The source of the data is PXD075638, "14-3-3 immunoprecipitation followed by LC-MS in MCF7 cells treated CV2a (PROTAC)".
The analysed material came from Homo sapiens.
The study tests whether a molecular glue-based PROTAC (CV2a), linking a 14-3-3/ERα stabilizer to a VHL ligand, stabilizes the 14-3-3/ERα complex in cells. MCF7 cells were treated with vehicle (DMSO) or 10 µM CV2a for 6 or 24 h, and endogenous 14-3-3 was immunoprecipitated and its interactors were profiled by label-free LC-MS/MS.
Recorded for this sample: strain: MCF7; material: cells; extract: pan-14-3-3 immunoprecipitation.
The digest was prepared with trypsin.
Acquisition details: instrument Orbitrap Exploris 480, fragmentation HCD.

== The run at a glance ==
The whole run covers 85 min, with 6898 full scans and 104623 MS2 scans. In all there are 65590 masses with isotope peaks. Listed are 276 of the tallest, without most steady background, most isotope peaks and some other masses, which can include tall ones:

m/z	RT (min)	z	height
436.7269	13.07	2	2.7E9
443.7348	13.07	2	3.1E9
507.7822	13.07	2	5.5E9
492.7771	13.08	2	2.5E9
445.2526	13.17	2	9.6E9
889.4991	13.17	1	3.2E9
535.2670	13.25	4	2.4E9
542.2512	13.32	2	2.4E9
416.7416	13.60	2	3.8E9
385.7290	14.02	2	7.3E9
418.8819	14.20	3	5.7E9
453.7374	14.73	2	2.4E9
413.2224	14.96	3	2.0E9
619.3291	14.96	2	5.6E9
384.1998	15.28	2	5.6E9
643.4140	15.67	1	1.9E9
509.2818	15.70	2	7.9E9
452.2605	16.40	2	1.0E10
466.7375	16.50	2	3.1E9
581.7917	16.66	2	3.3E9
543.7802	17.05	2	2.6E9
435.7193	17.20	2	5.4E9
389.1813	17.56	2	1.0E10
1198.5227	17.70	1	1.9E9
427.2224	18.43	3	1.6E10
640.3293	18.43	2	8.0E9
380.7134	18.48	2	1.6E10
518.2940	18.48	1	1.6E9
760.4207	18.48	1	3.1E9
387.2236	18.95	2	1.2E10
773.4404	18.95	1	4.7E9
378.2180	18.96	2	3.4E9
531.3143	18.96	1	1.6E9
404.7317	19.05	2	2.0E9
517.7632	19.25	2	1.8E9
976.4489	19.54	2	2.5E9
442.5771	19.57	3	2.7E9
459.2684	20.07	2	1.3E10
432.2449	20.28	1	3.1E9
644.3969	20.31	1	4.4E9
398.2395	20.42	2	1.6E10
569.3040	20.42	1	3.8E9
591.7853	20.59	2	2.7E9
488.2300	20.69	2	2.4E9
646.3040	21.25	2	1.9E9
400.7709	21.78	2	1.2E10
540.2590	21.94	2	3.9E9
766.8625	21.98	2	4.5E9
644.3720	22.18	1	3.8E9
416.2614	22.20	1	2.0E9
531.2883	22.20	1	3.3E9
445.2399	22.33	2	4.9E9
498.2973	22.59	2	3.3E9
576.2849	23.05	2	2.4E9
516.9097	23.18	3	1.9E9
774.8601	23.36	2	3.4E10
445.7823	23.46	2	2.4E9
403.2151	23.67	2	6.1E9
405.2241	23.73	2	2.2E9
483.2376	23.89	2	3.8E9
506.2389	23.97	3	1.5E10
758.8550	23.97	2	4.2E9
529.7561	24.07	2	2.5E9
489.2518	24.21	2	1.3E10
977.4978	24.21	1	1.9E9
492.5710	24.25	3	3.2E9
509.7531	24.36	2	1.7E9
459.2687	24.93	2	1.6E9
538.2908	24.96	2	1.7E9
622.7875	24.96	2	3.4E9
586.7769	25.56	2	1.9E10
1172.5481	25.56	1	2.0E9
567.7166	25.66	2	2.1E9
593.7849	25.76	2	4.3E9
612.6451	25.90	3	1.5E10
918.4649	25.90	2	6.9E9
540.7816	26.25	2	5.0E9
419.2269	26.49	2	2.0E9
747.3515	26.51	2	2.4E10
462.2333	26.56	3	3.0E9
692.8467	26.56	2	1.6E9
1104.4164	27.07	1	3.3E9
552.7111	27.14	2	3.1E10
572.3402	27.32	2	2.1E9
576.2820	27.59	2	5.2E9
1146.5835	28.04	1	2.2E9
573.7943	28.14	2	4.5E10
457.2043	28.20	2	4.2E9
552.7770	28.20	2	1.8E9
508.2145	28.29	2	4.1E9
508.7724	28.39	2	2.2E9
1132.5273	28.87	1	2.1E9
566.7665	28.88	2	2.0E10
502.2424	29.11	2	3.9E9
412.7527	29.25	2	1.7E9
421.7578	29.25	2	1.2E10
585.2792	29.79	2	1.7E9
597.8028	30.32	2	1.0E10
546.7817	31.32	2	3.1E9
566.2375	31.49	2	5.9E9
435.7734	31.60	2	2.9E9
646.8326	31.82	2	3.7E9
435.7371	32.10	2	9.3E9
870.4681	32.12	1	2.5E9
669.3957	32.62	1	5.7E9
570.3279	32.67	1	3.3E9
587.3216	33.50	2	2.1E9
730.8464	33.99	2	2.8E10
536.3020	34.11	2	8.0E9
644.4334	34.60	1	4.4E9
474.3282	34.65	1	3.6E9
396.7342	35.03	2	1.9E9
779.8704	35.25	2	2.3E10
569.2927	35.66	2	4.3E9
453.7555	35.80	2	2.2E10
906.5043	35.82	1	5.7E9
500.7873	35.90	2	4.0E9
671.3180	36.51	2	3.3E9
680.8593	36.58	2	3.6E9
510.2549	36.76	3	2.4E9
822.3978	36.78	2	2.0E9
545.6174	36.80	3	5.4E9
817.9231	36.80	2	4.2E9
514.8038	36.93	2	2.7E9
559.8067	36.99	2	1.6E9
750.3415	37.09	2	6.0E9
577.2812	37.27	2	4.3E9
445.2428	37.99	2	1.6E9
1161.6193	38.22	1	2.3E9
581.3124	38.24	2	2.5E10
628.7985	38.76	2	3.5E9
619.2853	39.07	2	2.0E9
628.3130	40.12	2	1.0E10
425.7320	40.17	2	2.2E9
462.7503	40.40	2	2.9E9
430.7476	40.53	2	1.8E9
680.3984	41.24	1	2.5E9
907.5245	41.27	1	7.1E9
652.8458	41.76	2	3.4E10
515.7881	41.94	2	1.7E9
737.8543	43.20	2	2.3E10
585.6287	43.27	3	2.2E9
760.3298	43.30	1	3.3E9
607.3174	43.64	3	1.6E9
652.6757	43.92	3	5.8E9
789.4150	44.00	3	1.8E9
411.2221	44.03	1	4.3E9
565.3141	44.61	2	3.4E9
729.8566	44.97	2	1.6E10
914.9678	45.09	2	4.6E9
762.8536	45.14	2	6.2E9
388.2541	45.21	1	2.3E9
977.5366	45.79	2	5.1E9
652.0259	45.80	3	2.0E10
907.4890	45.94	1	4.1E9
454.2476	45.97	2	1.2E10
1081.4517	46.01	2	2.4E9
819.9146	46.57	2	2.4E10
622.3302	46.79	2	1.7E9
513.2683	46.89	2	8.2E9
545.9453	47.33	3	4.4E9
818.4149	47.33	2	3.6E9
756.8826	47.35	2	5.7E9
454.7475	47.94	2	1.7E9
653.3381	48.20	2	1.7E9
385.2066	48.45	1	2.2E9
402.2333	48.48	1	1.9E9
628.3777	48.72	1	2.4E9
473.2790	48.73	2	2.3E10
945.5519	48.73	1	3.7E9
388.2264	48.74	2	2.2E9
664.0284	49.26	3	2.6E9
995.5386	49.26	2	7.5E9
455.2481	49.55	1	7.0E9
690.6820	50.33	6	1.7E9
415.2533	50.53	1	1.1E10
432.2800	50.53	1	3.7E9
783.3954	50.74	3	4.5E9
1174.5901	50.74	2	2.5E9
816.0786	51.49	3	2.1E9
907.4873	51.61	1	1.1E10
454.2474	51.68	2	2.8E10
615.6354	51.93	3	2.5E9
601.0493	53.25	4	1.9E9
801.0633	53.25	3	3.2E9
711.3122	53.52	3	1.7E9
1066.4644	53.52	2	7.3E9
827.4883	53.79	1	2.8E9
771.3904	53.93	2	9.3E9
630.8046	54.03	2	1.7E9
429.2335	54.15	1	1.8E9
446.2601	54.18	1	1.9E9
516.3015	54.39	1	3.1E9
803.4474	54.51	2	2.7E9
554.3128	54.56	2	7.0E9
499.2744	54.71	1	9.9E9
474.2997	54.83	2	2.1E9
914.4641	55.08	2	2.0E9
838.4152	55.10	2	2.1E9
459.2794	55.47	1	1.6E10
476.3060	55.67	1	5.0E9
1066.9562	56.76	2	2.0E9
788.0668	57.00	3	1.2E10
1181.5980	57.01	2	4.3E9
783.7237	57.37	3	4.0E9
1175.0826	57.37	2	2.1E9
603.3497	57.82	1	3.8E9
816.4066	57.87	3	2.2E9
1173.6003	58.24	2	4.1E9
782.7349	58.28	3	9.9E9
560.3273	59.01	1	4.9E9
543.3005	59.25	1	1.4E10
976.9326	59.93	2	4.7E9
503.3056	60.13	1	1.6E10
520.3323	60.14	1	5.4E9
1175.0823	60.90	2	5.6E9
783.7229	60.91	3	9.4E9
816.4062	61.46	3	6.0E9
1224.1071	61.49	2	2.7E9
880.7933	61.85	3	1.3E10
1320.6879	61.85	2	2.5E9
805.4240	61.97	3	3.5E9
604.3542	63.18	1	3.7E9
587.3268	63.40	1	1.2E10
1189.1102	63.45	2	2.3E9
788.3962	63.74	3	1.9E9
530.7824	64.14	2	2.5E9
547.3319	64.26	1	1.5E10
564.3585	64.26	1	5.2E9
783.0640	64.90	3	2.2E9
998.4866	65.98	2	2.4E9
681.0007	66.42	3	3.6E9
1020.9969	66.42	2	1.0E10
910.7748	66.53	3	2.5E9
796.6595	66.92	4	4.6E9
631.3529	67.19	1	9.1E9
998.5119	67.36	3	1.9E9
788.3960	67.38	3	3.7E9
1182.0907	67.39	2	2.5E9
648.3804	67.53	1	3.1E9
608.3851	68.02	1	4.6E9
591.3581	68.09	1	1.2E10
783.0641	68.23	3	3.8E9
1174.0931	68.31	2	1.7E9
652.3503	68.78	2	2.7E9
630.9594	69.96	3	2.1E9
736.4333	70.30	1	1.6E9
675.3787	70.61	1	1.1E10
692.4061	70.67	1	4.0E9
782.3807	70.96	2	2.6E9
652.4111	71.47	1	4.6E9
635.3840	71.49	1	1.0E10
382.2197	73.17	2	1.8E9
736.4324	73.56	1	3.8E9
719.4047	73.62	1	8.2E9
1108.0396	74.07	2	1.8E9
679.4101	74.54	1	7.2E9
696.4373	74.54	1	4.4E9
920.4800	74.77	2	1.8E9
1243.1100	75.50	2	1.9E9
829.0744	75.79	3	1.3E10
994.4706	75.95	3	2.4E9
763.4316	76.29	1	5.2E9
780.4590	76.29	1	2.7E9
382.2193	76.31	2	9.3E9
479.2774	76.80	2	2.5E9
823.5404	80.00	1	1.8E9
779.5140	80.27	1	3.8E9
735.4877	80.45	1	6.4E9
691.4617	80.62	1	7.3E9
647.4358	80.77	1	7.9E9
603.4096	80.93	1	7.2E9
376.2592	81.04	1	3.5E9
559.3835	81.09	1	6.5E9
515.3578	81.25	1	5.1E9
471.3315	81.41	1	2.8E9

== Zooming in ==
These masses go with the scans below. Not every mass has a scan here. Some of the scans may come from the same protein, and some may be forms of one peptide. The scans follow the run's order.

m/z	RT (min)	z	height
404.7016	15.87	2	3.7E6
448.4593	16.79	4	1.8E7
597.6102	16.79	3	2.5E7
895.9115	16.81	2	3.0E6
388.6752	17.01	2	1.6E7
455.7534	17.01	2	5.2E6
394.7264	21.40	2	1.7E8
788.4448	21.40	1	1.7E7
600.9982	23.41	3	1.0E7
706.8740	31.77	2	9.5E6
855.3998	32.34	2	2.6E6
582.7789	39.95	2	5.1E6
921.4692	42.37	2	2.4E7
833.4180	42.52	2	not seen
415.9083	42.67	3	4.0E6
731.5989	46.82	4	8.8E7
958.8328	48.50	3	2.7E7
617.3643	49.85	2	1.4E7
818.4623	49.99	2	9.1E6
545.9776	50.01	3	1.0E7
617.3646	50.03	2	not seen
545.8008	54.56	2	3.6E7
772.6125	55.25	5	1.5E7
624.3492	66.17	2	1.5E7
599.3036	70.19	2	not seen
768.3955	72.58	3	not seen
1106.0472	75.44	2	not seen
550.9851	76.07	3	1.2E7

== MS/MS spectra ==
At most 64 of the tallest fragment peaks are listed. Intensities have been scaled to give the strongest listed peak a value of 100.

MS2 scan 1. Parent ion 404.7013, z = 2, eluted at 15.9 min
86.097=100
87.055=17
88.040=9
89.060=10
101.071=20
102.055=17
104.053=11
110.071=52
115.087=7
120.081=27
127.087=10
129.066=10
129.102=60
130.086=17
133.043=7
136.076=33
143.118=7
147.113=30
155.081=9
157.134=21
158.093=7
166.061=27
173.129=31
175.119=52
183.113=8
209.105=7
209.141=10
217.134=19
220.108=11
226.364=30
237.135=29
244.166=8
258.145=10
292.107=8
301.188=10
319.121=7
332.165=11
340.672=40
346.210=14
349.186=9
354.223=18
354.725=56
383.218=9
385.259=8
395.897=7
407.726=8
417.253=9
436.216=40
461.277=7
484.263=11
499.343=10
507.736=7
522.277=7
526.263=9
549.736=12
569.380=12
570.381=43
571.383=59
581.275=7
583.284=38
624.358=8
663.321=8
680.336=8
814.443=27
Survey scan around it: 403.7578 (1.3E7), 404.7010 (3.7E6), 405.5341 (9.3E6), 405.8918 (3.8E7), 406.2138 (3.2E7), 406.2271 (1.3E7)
Ranking:
1. AGPFSSSR	98%
Fragment assignments: 175.119 (y1) | 349.186 (y3) | 436.216 (y4) | 583.284 (y5) | 680.336 (y6) | 340.672 (y6^2+) | 129.066 (b2) | 158.093 (y1-NH3) | 101.071 (a2) | 120.081 (immonium F)

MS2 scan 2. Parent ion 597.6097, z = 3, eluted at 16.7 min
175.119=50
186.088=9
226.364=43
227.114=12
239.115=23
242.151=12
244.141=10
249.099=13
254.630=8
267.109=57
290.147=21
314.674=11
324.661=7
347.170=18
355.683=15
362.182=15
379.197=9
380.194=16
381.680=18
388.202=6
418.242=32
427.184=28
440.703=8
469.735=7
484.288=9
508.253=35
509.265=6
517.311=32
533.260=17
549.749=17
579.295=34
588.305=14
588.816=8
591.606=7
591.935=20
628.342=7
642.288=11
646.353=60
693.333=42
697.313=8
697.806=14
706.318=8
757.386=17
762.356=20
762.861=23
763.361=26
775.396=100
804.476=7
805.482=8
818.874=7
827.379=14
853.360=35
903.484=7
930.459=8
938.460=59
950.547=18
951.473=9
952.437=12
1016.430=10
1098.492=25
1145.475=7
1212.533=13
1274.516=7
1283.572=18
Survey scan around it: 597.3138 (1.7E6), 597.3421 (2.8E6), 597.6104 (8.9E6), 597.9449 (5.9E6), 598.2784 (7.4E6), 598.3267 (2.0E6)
Ranking:
1. HELQANC[+57.0215]YEEVKDR	99%
Fragment assignments: 175.119 (y1) | 290.147 (y2) | 418.242 (y3) | 517.311 (y4) | 646.353 (y5) | 775.396 (y6) | 388.202 (y6^2+) | 938.460 (y7) | 469.735 (y7^2+) | 1098.492 (y8) | 549.749 (y8^2+) | 1212.533 (y9) | 1283.572 (y10) | 642.288 (y10^2+) | 706.318 (y11^2+) | 762.861 (y12^2+) | 827.379 (y13^2+) | 267.109 (b2) | 380.194 (b3) | 508.253 (b4) | 254.630 (b4^2+) | 579.295 (b5) | 693.333 (b6) | 347.170 (b6^2+) | 853.360 (b7) | 427.184 (b7^2+) | 1016.430 (b8) | 1145.475 (b9) | 1274.516 (b10) | 628.342 (y5-H2O) | 314.674 (y5-H2O^2+) | 757.386 (y6-H2O) | 379.197 (y6-H2O^2+) | 697.313 (y11-H2O^2+) | 697.806 (y11-NH3^2+) | 818.874 (y13-NH3^2+) | 249.099 (b2-H2O) | 362.182 (b3-H2O) | 239.115 (a2) | 591.606 (prec-H2O^3+) | 591.935 (prec-NH3^3+) | 186.088 (int(AN)) | 242.151 (int(LQ)) | 763.361 (y12^2+ iso1)

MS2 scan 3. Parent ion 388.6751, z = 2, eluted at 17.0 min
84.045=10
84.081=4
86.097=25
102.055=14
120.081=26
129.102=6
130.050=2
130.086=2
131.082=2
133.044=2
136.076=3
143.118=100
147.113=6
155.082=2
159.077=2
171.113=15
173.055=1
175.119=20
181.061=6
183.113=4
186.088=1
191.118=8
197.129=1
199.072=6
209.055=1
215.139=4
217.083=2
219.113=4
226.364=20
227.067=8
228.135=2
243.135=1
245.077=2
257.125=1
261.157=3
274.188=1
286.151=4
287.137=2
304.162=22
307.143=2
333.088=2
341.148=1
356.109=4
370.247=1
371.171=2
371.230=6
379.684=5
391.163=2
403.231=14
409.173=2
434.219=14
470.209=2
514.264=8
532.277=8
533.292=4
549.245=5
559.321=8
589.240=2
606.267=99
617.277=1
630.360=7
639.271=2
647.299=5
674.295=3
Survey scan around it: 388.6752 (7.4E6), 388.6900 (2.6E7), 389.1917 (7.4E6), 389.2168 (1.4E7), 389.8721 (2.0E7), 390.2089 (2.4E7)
Ranking:
1. EDPSSNK	90%
Fragment assignments: 147.113 (y1) | 261.157 (y2) | 532.277 (y5) | 647.299 (y6) | 245.077 (b2) | 129.102 (y1-H2O) | 130.086 (y1-NH3) | 514.264 (y5-H2O) | 227.067 (b2-H2O) | 102.055 (a1) | 217.083 (a2) | 84.045 (immonium E-H2O) | 84.081 (immonium K-NH3)

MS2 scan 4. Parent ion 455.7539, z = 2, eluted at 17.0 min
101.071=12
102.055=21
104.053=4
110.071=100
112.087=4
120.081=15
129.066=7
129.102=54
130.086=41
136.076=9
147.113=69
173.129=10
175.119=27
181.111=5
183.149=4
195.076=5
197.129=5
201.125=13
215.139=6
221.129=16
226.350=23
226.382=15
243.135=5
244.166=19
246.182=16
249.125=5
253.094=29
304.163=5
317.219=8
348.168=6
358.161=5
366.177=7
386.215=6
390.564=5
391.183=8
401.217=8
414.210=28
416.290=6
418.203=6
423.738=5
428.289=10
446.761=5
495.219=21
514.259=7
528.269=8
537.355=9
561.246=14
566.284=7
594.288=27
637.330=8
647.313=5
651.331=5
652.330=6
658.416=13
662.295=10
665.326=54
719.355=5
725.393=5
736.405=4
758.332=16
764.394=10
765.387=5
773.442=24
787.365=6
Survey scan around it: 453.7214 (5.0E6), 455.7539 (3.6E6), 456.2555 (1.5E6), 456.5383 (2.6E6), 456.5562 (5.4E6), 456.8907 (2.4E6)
Ranking:
1. HDLEVAVK	99%
Fragment assignments: 147.113 (y1) | 246.182 (y2) | 317.219 (y3) | 416.290 (y4) | 658.416 (y6) | 773.442 (y7) | 253.094 (b2) | 366.177 (b3) | 495.219 (b4) | 594.288 (b5) | 665.326 (b6) | 764.394 (b7) | 129.102 (y1-H2O) | 130.086 (y1-NH3) | 348.168 (b3-H2O) | 647.313 (b6-H2O) | 637.330 (a6) | 736.405 (a7) | 215.139 (int(LE-CO)) | 243.135 (int(LE)) | 358.161 (int(DLE)) | 102.055 (immonium E) | 110.071 (immonium H)

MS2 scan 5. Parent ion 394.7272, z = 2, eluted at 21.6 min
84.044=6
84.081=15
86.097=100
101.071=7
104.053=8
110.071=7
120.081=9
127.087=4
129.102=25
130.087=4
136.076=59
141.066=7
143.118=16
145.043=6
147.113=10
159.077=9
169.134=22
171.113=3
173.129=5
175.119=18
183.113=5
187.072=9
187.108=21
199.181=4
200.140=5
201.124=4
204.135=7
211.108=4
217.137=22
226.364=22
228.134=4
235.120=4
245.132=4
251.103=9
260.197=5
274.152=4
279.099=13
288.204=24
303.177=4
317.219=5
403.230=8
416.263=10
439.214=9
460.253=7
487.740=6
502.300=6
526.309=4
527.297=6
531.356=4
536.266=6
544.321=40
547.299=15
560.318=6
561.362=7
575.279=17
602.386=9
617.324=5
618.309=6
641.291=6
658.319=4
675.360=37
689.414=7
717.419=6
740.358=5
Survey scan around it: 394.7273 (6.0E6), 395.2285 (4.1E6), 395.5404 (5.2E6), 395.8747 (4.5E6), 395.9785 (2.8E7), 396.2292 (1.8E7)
Ranking:
1. ADATLIGK	90%
Fragment assignments: 147.113 (y1) | 204.135 (y2) | 317.219 (y3) | 531.356 (y5) | 602.386 (y6) | 717.419 (y7) | 187.072 (b2) | 129.102 (y1-H2O) | 130.087 (y1-NH3) | 187.108 (y2-NH3) | 159.077 (a2) | 84.081 (immonium K-NH3) | 86.097 (immonium L/I)

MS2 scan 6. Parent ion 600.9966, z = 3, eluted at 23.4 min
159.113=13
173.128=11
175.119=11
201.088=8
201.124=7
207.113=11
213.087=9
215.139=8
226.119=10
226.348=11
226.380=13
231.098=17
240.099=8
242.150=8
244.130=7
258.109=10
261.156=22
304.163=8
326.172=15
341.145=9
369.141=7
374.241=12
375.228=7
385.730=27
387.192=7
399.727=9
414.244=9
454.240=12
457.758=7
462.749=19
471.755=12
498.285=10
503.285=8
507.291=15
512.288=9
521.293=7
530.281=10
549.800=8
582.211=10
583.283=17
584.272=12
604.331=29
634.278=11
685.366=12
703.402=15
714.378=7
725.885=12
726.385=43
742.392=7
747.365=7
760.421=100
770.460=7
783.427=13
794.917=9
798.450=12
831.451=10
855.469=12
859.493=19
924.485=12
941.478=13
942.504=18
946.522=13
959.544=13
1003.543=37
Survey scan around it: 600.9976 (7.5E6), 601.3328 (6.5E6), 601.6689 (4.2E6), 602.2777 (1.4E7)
Ranking:
1. RKEPSSLGSVGVTEINK	99%
Fragment assignments: 261.156 (y2) | 374.241 (y3) | 503.285 (y4) | 604.331 (y5) | 703.402 (y6) | 760.421 (y7) | 859.493 (y8) | 946.522 (y9) | 1003.543 (y10) | 414.244 (b3) | 685.366 (b6) | 798.450 (b7) | 399.727 (b7^2+) | 855.469 (b8) | 942.504 (b9) | 471.755 (b9^2+) | 521.293 (b10^2+) | 549.800 (b11^2+) | 714.378 (b14^2+) | 244.130 (y2-NH3) | 924.485 (b9-H2O) | 462.749 (b9-H2O^2+) | 512.288 (b10-H2O^2+) | 173.128 (int(SL-CO)) | 201.124 (int(SL)) | 213.087 (int(TE-H2O)) | 231.098 (int(TE))

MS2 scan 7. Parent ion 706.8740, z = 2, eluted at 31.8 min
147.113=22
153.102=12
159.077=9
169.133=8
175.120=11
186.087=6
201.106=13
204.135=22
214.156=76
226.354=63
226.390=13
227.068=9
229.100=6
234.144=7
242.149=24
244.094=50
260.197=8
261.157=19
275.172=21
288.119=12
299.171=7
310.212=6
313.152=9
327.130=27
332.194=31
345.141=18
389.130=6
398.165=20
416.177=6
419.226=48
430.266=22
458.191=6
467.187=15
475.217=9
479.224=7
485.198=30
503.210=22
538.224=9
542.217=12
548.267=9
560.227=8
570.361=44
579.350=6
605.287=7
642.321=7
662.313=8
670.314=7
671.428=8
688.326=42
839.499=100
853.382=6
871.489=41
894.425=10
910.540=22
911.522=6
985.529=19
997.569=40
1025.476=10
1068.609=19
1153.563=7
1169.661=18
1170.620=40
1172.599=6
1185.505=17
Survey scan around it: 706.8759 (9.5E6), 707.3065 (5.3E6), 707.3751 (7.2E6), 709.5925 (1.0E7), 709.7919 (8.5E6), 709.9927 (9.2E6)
Ranking:
1. DQTASAPATPLVNK	99%
Fragment assignments: 147.113 (y1) | 261.157 (y2) | 570.361 (y5) | 839.499 (y8) | 910.540 (y9) | 997.569 (y10) | 1068.609 (y11) | 1169.661 (y12) | 244.094 (b2) | 345.141 (b3) | 416.177 (b4) | 503.210 (b5) | 227.068 (b2-NH3) | 327.130 (b3-H2O) | 398.165 (b4-H2O) | 485.198 (b5-H2O) | 475.217 (a5) | 310.212 (int(PLV)) | 579.350 (int(PATPLV))

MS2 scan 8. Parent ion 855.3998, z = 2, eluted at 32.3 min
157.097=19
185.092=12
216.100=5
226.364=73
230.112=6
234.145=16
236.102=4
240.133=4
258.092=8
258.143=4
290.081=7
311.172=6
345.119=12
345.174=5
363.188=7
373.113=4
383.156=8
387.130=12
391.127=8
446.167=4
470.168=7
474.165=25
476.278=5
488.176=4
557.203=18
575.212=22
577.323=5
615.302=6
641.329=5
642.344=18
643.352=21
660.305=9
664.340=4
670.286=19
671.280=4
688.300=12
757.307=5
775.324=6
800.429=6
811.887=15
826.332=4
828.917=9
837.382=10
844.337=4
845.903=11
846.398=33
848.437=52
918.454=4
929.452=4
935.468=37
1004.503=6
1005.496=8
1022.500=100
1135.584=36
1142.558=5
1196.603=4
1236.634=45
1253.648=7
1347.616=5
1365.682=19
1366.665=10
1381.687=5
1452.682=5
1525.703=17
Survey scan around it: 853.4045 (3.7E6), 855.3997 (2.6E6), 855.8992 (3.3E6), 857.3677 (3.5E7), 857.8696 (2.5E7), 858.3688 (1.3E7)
Ranking:
1. SPC[+57.0215]ETISSPSSTLESK	99%
Fragment assignments: 234.145 (y2) | 363.188 (y3) | 476.278 (y4) | 577.323 (y5) | 848.437 (y8) | 935.468 (y9) | 1022.500 (y10) | 1135.584 (y11) | 1236.634 (y12) | 1365.682 (y13) | 1525.703 (y14) | 811.887 (y15^2+) | 185.092 (b2) | 345.119 (b3) | 474.165 (b4) | 575.212 (b5) | 688.300 (b6) | 775.324 (b7) | 1347.616 (b13) | 345.174 (y3-H2O) | 918.454 (y9-NH3) | 1004.503 (y10-H2O) | 557.203 (b5-H2O) | 670.286 (b6-H2O) | 157.097 (a2) | 660.305 (a6) | 846.398 (prec-H2O^2+) | 258.092 (int(PC[+57.0215])) | 290.081 (int(C[+57.0215]E)) | 391.127 (int(C[+57.0215]ET)) | 615.302 (int(PSSTLE))

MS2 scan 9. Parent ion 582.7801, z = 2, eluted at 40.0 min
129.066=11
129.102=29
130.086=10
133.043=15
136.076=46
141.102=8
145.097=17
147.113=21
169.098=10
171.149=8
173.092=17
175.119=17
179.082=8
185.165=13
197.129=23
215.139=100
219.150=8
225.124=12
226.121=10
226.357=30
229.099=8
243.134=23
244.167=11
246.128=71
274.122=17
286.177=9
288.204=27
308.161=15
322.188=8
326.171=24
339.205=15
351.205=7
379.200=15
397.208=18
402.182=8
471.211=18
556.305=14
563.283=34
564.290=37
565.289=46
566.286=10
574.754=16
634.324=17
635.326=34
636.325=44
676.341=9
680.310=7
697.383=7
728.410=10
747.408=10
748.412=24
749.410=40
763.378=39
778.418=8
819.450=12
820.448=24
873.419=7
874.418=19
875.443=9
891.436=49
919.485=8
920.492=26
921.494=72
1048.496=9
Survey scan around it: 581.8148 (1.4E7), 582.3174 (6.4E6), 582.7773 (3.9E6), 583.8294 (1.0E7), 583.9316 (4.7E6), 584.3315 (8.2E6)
Ranking:
1. C[+57.0215]LQSLC[+57.0215]DLR	99%
Fragment assignments: 175.119 (y1) | 288.204 (y2) | 676.341 (y5) | 763.378 (y6) | 891.436 (y7) | 274.122 (b2) | 402.182 (b3) | 873.419 (y7-H2O) | 133.043 (a1) | 246.128 (a2)
Probably co-isolated: EITALAPSTMK (2+, m/z 581.31): 147.113 (y1) | 243.134 (b2) | 379.200 (y3) | 563.283 (y5) | 634.324 (y6) | 747.408 (y7)

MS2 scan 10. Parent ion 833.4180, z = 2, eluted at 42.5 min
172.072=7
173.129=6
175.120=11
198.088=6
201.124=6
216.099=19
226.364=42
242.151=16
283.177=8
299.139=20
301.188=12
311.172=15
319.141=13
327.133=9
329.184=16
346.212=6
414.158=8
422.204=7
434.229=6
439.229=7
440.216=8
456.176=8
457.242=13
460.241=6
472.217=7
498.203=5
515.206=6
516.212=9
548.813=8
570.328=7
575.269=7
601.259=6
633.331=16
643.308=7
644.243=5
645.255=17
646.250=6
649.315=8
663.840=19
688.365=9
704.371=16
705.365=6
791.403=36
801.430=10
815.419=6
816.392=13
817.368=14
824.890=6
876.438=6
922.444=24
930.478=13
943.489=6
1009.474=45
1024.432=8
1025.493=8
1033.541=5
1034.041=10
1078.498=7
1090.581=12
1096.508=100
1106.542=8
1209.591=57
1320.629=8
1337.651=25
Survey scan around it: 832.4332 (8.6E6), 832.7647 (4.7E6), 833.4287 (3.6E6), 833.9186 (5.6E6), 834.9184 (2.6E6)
Ranking:
1. AGSLQLSSMSAGNSSLR	99%
Fragment assignments: 175.120 (y1) | 633.331 (y6) | 704.371 (y7) | 791.403 (y8) | 922.444 (y9) | 1009.474 (y10) | 1096.508 (y11) | 1209.591 (y12) | 1337.651 (y13) | 216.099 (b3) | 329.184 (b4) | 457.242 (b5) | 570.328 (b6) | 1078.498 (y11-H2O) | 1320.629 (y13-NH3) | 198.088 (b3-H2O) | 311.172 (b4-H2O) | 439.229 (b5-H2O) | 440.216 (b5-NH3) | 301.188 (a4) | 172.072 (int(GN)) | 173.129 (int(SL-CO)) | 201.124 (int(SL)) | 242.151 (int(LQ))

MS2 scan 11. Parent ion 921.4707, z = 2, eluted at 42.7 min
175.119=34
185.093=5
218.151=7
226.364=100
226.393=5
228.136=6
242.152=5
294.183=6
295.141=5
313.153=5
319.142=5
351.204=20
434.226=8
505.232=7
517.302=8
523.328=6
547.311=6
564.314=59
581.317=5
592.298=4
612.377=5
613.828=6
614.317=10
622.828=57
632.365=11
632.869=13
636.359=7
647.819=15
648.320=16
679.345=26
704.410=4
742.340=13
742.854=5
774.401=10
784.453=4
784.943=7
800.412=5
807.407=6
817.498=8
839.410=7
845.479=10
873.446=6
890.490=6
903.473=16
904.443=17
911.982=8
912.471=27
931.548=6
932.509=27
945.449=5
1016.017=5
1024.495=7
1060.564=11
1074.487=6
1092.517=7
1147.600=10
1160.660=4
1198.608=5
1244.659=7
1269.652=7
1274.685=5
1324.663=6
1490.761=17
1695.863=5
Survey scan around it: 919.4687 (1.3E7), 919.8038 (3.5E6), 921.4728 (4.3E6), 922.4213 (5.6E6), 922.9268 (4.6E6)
Ranking:
1. RVYATILNAGTNTDGFK as its M+1 isotope	65%
2. RVYATILN[+0.9840]AGTNTDGFK	10%
The 1 Da shift has two readings: isotope or deamidation.
Fragment assignments for the leading candidate: 294.183 (y2) | 351.204 (y3) | 1024.495 (y10) | 704.410 (b6) | 817.498 (b7) | 931.548 (b8) | 1160.660 (b11) | 1274.685 (b12) | 1490.761 (b14) | 774.401 (b15^2+) | 839.410 (b16-NH3^2+) | 911.982 (prec-H2O^2+) | 912.471 (prec-NH3^2+)

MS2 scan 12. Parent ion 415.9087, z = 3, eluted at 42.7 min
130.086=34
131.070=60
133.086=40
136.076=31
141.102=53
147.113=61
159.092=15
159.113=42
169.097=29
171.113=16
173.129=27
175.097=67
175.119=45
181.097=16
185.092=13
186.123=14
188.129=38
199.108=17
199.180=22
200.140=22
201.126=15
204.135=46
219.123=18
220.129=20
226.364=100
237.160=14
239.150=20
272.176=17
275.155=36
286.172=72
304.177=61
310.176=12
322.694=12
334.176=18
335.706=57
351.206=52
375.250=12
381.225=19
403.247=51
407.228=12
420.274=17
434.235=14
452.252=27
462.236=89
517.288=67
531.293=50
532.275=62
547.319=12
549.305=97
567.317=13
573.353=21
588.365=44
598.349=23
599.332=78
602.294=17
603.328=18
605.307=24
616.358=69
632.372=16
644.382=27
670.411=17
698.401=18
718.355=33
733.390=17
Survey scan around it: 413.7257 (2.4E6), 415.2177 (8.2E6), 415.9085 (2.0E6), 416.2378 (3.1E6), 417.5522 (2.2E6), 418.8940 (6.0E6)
Ranking: unassigned

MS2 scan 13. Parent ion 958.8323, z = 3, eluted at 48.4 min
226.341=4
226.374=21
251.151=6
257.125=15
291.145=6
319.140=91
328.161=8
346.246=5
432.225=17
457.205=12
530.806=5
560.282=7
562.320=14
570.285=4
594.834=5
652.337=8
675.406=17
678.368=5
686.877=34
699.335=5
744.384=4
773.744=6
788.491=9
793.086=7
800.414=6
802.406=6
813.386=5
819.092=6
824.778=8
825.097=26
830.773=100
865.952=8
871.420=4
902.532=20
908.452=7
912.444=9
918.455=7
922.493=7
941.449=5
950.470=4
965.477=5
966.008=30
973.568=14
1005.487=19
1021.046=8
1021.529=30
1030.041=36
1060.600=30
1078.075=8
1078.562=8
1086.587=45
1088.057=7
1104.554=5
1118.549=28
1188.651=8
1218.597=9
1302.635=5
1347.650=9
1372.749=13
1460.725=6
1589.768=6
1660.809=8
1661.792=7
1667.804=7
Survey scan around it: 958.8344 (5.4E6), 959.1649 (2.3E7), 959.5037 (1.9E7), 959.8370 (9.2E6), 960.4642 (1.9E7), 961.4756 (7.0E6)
Ranking:
1. LLHNHLKNSSNTSVGSPSNTIGRTPSR	35%
Fragment assignments: 865.952 (y17^2+) | 800.414 (y16-NH3^2+)

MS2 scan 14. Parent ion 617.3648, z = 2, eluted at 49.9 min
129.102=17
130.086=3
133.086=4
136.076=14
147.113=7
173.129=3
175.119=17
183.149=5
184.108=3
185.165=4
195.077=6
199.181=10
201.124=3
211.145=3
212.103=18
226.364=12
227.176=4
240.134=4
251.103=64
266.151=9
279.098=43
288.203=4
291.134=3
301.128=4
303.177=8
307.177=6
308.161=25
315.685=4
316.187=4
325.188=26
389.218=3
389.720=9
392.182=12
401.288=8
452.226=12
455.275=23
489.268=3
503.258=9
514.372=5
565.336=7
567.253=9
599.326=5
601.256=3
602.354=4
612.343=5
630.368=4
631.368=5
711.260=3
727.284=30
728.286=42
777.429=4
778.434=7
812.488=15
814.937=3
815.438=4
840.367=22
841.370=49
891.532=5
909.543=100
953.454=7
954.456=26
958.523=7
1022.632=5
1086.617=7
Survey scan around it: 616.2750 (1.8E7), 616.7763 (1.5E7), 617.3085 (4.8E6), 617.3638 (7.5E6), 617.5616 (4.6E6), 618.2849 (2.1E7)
Ranking:
1. NPLPPILGSPTK	99%
Fragment assignments: 147.113 (y1) | 489.268 (y5) | 602.354 (y6) | 812.488 (y8) | 909.543 (y9) | 455.275 (y9^2+) | 1022.632 (y10) | 212.103 (b2) | 325.188 (b3) | 129.102 (y1-H2O) | 130.086 (y1-NH3) | 891.532 (y9-H2O) | 195.077 (b2-NH3) | 307.177 (b3-H2O) | 308.161 (b3-NH3) | 184.108 (a2) | 565.336 (int(PPILGS))
Probably co-isolated: EKDFQGMLEYHKEDEALLIR (4+, m/z 616.81): 175.119 (y1) | 288.203 (y2) | 401.288 (y3) | 514.372 (y4) | 958.523 (y8) | 1086.617 (y9)

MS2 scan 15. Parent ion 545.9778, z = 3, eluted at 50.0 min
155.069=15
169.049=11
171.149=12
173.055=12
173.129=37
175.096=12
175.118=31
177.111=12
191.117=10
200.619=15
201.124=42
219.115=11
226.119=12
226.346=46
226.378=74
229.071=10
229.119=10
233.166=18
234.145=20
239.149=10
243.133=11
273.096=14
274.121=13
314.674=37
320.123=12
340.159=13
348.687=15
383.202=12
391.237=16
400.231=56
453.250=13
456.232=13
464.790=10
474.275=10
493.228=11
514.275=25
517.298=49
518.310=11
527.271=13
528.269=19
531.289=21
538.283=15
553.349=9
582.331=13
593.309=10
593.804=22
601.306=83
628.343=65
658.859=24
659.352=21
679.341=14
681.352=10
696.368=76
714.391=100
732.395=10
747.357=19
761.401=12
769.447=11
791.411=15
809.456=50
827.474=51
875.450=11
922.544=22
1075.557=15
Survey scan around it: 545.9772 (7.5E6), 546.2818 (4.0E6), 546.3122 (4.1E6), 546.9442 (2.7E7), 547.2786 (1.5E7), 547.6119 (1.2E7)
Ranking:
1. DLKPQNILLSNPAGR	99%
Fragment assignments: 175.118 (y1) | 400.231 (y4) | 200.619 (y4^2+) | 514.275 (y5) | 601.306 (y6) | 714.391 (y7) | 827.474 (y8) | 229.119 (b2) | 582.331 (b5) | 696.368 (b6) | 348.687 (b6^2+) | 809.456 (b7) | 922.544 (b8) | 518.310 (b9^2+) | 383.202 (y4-NH3) | 679.341 (b6-NH3) | 658.859 (b12-NH3^2+) | 201.124 (a2) | 226.119 (int(PQ)) | 340.159 (int(PQN))

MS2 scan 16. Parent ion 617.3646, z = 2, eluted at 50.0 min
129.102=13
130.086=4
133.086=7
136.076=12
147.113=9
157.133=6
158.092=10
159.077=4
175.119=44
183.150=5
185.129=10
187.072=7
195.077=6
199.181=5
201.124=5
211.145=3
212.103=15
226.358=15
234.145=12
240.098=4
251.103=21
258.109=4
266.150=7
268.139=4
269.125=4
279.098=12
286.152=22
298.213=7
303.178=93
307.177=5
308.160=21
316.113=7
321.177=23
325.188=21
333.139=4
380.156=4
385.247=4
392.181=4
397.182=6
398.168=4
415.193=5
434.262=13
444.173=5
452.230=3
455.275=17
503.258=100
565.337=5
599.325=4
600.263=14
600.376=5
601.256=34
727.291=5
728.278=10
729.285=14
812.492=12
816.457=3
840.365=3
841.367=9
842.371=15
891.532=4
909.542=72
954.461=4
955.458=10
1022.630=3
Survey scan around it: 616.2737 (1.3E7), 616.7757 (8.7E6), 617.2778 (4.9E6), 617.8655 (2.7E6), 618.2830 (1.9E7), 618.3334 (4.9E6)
The same precursor as scan 14 and at about the same time. Shared peaks include that scan's b2, b3, y1, y8, y9, y9^2+ and y10.
Ranking:
1. NPLPPILGSPTK	90%
Fragment assignments: 147.113 (y1) | 812.492 (y8) | 909.542 (y9) | 455.275 (y9^2+) | 1022.630 (y10) | 212.103 (b2) | 325.188 (b3) | 129.102 (y1-H2O) | 130.086 (y1-NH3) | 891.532 (y9-H2O) | 195.077 (b2-NH3) | 307.177 (b3-H2O) | 308.160 (b3-NH3) | 565.337 (int(PPILGS))

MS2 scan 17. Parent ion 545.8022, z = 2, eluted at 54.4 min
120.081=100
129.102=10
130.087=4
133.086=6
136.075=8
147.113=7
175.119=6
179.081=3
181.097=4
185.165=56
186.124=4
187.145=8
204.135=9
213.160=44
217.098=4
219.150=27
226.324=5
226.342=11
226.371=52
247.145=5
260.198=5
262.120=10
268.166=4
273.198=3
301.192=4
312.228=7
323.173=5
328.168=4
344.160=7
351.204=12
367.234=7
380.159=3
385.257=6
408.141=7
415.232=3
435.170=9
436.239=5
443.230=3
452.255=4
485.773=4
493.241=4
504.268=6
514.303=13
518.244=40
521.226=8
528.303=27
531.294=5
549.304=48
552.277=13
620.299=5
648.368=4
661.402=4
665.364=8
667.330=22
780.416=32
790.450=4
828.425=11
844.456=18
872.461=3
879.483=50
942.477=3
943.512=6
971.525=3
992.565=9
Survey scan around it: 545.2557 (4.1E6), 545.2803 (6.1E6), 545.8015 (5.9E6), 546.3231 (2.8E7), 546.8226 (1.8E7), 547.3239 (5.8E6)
Ranking:
1. FVN[-17.0265]VVPTFGK	75%
Fragment assignments: 147.113 (y1) | 204.135 (y2) | 351.204 (y3) | 452.255 (y4) | 549.304 (y5) | 648.368 (y6) | 844.456 (y8) | 247.145 (b2) | 344.160 (b3) | 443.230 (b4) | 129.102 (y1-H2O) | 130.087 (y1-NH3) | 186.124 (y2-H2O) | 531.294 (y5-H2O) | 219.150 (a2) | 415.232 (a4) | 120.081 (immonium F)

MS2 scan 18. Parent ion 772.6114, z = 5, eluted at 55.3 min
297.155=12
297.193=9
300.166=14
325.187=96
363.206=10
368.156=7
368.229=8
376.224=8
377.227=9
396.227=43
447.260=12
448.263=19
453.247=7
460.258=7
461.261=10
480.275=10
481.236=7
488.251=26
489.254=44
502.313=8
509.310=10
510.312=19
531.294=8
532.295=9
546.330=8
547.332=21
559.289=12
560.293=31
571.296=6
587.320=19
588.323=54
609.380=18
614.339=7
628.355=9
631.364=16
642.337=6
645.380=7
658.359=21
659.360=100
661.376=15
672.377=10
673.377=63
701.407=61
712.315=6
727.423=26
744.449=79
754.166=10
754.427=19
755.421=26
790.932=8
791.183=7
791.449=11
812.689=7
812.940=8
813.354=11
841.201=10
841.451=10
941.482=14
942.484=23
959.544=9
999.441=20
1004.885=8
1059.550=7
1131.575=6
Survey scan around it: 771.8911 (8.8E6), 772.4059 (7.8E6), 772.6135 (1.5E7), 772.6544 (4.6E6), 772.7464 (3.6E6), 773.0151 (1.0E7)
Ranking:
1. GGNVGINSFGFGGSNVHIILRPNTQPPPAPAPHATLPR as its M+1 isotope	15%
2. GGN[+0.9840]VGINSFGFGGSNVHIILRPNTQPPPAPAPHATLPR	10%
3. GGNVGIN[+0.9840]SFGFGGSNVHIILRPNTQPPPAPAPHATLPR	5%
4. GGNVGINSFGFGGSN[+0.9840]VHIILRPNTQPPPAPAPHATLPR	5%
Fragment assignments for the leading candidate: 791.449 (y7) | 396.227 (y7^2+) | 959.544 (y9) | 480.275 (y9^2+) | 661.376 (y13^2+) | 1004.885 (y29^3+) | 368.229 (y3-NH3) | 368.156 (b5-NH3) | 481.236 (b6-NH3)

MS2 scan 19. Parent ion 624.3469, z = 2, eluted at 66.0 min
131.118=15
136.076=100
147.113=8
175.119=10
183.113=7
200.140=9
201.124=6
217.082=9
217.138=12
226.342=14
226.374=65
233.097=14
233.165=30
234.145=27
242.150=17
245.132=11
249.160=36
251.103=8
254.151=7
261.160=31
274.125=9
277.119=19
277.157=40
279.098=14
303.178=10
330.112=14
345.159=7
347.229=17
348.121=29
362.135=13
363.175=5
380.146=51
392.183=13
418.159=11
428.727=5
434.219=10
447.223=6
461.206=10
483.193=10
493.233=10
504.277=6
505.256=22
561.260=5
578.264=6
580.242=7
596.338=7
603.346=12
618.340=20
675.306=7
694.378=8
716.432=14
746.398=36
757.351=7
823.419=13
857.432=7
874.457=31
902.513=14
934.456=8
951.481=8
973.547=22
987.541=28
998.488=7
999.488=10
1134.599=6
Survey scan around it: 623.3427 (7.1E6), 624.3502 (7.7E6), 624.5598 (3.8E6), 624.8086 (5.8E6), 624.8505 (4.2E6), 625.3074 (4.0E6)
Ranking:
1. LFLQQIAGAMR	90%
Fragment assignments: 175.119 (y1) | 434.219 (y4) | 505.256 (y5) | 618.340 (y6) | 746.398 (y7) | 874.457 (y8) | 987.541 (y9) | 261.160 (b2) | 857.432 (y8-NH3) | 233.165 (a2) | 242.150 (int(IAG))

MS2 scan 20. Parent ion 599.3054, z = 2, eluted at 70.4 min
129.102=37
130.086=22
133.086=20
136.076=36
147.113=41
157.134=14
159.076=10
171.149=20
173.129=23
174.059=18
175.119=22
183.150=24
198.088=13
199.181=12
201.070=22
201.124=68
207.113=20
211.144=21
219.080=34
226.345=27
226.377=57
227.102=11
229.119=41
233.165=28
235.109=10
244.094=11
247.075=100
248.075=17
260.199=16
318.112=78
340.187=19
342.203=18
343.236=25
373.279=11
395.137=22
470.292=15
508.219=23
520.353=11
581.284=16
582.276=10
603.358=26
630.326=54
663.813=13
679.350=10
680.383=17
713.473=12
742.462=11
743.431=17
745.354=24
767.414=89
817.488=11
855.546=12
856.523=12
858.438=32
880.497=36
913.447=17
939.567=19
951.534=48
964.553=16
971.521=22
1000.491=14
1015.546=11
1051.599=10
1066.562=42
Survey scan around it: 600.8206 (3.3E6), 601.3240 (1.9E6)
Ranking:
1. MDALSC[+57.0215]FLIK	99%
Fragment assignments: 147.113 (y1) | 260.199 (y2) | 373.279 (y3) | 520.353 (y4) | 680.383 (y5) | 767.414 (y6) | 880.497 (y7) | 951.534 (y8) | 1066.562 (y9) | 247.075 (b2) | 318.112 (b3) | 129.102 (y1-H2O) | 130.086 (y1-NH3) | 219.080 (a2) | 395.137 (int(SC[+57.0215]F)) | 508.219 (int(LSC[+57.0215]F))

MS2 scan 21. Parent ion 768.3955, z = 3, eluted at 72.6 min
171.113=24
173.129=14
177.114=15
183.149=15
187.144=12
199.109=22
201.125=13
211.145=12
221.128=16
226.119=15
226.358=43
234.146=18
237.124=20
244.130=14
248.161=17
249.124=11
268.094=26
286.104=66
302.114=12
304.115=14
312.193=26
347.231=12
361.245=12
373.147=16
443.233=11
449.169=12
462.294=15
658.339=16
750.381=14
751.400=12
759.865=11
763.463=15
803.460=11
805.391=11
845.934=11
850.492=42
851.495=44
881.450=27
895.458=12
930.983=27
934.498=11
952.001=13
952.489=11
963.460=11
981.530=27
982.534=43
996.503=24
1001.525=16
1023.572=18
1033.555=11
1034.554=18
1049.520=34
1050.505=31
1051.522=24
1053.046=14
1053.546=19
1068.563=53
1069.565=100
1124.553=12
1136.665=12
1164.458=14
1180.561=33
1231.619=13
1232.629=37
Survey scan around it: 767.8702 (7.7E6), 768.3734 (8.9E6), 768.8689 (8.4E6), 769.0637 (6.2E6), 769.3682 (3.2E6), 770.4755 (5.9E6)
Ranking:
1. TPLMVAAC[+57.0215]EGHLSTVEFLLSK	90%
Fragment assignments: 234.146 (y2) | 347.231 (y3) | 1023.572 (y9) | 1136.665 (y10) | 845.934 (y15^2+) | 881.450 (y16^2+) | 930.983 (y17^2+) | 996.503 (y18^2+) | 1053.046 (y19^2+) | 199.109 (b2) | 312.193 (b3) | 443.233 (b4) | 171.113 (a2) | 1053.546 (y19^2+ iso1)
Probably co-isolated: DSTYSMSSTLTLTK (2+, m/z 767.87): 248.161 (y2) | 304.115 (b3) | 361.245 (y3) | 462.294 (y4) | 763.463 (y7) | 850.492 (y8) | 981.530 (y9) | 1068.563 (y10)

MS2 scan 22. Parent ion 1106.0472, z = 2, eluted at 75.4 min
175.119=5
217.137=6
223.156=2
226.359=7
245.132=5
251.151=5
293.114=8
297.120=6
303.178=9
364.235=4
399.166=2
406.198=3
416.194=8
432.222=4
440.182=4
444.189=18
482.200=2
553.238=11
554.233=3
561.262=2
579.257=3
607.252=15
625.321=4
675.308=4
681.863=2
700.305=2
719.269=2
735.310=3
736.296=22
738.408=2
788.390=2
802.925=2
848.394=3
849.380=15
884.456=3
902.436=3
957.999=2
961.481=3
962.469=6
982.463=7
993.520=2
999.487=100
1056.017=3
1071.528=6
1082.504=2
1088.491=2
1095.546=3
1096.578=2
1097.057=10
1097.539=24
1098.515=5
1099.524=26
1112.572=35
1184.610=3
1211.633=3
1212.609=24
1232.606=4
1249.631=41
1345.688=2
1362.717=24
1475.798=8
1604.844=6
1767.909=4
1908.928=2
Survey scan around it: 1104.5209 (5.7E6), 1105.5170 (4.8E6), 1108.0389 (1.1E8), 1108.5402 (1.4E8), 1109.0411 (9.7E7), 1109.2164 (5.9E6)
Ranking:
1. RNPVWYQALTHGLNEEQR	75%
Fragment assignments: 175.119 (y1) | 303.178 (y2) | 432.222 (y3) | 561.262 (y4) | 675.308 (y5) | 788.390 (y6) | 982.463 (y8) | 1908.928 (b16) | 1249.631 (y11-H2O) | 625.321 (y11-H2O^2+) | 962.469 (y16-NH3^2+) | 1211.633 (b10-H2O) | 1212.609 (b10-NH3) | 1097.057 (prec-H2O^2+) | 1097.539 (prec-NH3^2+)

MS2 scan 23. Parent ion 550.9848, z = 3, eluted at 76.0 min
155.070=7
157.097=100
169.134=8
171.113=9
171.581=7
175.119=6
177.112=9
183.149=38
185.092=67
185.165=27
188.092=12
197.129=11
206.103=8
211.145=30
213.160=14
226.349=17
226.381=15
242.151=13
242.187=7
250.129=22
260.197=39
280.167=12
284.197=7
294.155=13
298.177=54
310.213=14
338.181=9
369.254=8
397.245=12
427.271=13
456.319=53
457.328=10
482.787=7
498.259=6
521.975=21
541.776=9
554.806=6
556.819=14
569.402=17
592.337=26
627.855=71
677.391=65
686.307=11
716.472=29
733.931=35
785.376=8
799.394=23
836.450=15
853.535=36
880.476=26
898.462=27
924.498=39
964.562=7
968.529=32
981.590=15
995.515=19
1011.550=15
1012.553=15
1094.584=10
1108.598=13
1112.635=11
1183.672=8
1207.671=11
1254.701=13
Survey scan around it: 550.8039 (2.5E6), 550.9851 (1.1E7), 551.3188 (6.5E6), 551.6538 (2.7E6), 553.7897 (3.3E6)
Ranking:
1. SPLVAAMQHFLPVLK	99%
Fragment assignments: 260.197 (y2) | 456.319 (y4) | 569.402 (y5) | 716.472 (y6) | 853.535 (y7) | 427.271 (y7^2+) | 981.590 (y8) | 1112.635 (y9) | 556.819 (y9^2+) | 1183.672 (y10) | 592.337 (y10^2+) | 1254.701 (y11) | 627.855 (y11^2+) | 677.391 (y12^2+) | 733.931 (y13^2+) | 521.975 (y14^3+) | 185.092 (b2) | 298.177 (b3) | 397.245 (b4) | 541.776 (b10^2+) | 242.187 (y2-H2O) | 964.562 (y8-NH3) | 482.787 (y8-NH3^2+) | 280.167 (b3-H2O) | 157.097 (a2) | 169.134 (int(PV-CO)) | 171.113 (int(VA)) | 183.149 (int(PL-CO)) | 185.165 (int(LV-CO)) | 197.129 (int(PV)) | 211.145 (int(PL)) | 213.160 (int(LV)) | 242.151 (int(VAA)) | 284.197 (int(LVA)) | 310.213 (int(PLV))

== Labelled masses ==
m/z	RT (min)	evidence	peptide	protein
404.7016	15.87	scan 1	AGPFSSSR	ULK1
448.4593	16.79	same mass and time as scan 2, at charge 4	HELQANC[+57.0215]YEEVKDR	CFL1
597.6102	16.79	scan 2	HELQANC[+57.0215]YEEVKDR	CFL1
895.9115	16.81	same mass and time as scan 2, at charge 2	HELQANC[+57.0215]YEEVKDR	CFL1
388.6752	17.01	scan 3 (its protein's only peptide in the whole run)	EDPSSNK	DENND5A (rests on one peptide)
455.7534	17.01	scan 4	HDLEVAVK	ULK1
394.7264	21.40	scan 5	ADATLIGK	TANC1
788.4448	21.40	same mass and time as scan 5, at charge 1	ADATLIGK	TANC1
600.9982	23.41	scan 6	RKEPSSLGSVGVTEINK	C1orf226
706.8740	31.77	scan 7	DQTASAPATPLVNK	COBLL1
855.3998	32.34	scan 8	SPC[+57.0215]ETISSPSSTLESK	TANC1
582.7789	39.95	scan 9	C[+57.0215]LQSLC[+57.0215]DLR	RRP12
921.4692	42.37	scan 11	RVYATILNAGTNTDGFK as its M+1 isotope (uncertain)	FASN, if the peptide is right
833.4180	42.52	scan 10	AGSLQLSSMSAGNSSLR	COBLL1
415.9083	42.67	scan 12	unknown	-
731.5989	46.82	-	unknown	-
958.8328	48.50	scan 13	LLHNHLKNSSNTSVGSPSNTIGRTPSR (only a guess)	-
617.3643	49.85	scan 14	NPLPPILGSPTK	ULK1
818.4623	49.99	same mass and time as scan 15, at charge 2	DLKPQNILLSNPAGR	ULK1
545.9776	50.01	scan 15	DLKPQNILLSNPAGR	ULK1
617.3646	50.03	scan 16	NPLPPILGSPTK	ULK1
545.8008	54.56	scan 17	FVN[-17.0265]VVPTFGK (uncertain)	FAU, if the peptide is right
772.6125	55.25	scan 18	GGNVGINSFGFGGSNVHIILRPNTQPPPAPAPHATLPR as its M+1 isotope (only a guess)	FASN, if the peptide is right
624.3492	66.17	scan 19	LFLQQIAGAMR	ULK1
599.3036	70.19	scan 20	MDALSC[+57.0215]FLIK	TANC1
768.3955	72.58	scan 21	TPLMVAAC[+57.0215]EGHLSTVEFLLSK	TANC1
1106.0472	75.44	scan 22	RNPVWYQALTHGLNEEQR (uncertain)	IPO7, if the peptide is right
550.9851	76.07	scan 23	SPLVAAMQHFLPVLK	IPO7

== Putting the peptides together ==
- Scans 1, 4, 14, 15, 16 and 19: 5 peptides of Serine/threonine-protein kinase ULK1 (ULK1, O75385). These scans cover residues 39-46, 117-127, 138-152, 418-425 and 615-626 of its 1050 residues.
- Scans 5, 8, 20 and 21: 4 peptides of Protein TANC1 (TANC1, Q9C0D5). These scans cover residues 207-222, 684-691, 795-804 and 1147-1167 of its 1861 residues.
- Scans 7 and 10: 2 peptides of Cordon-bleu protein-like 1 (COBLL1, Q53SF7). These scans cover residues 252-265 and 342-358 of its 1128 residues.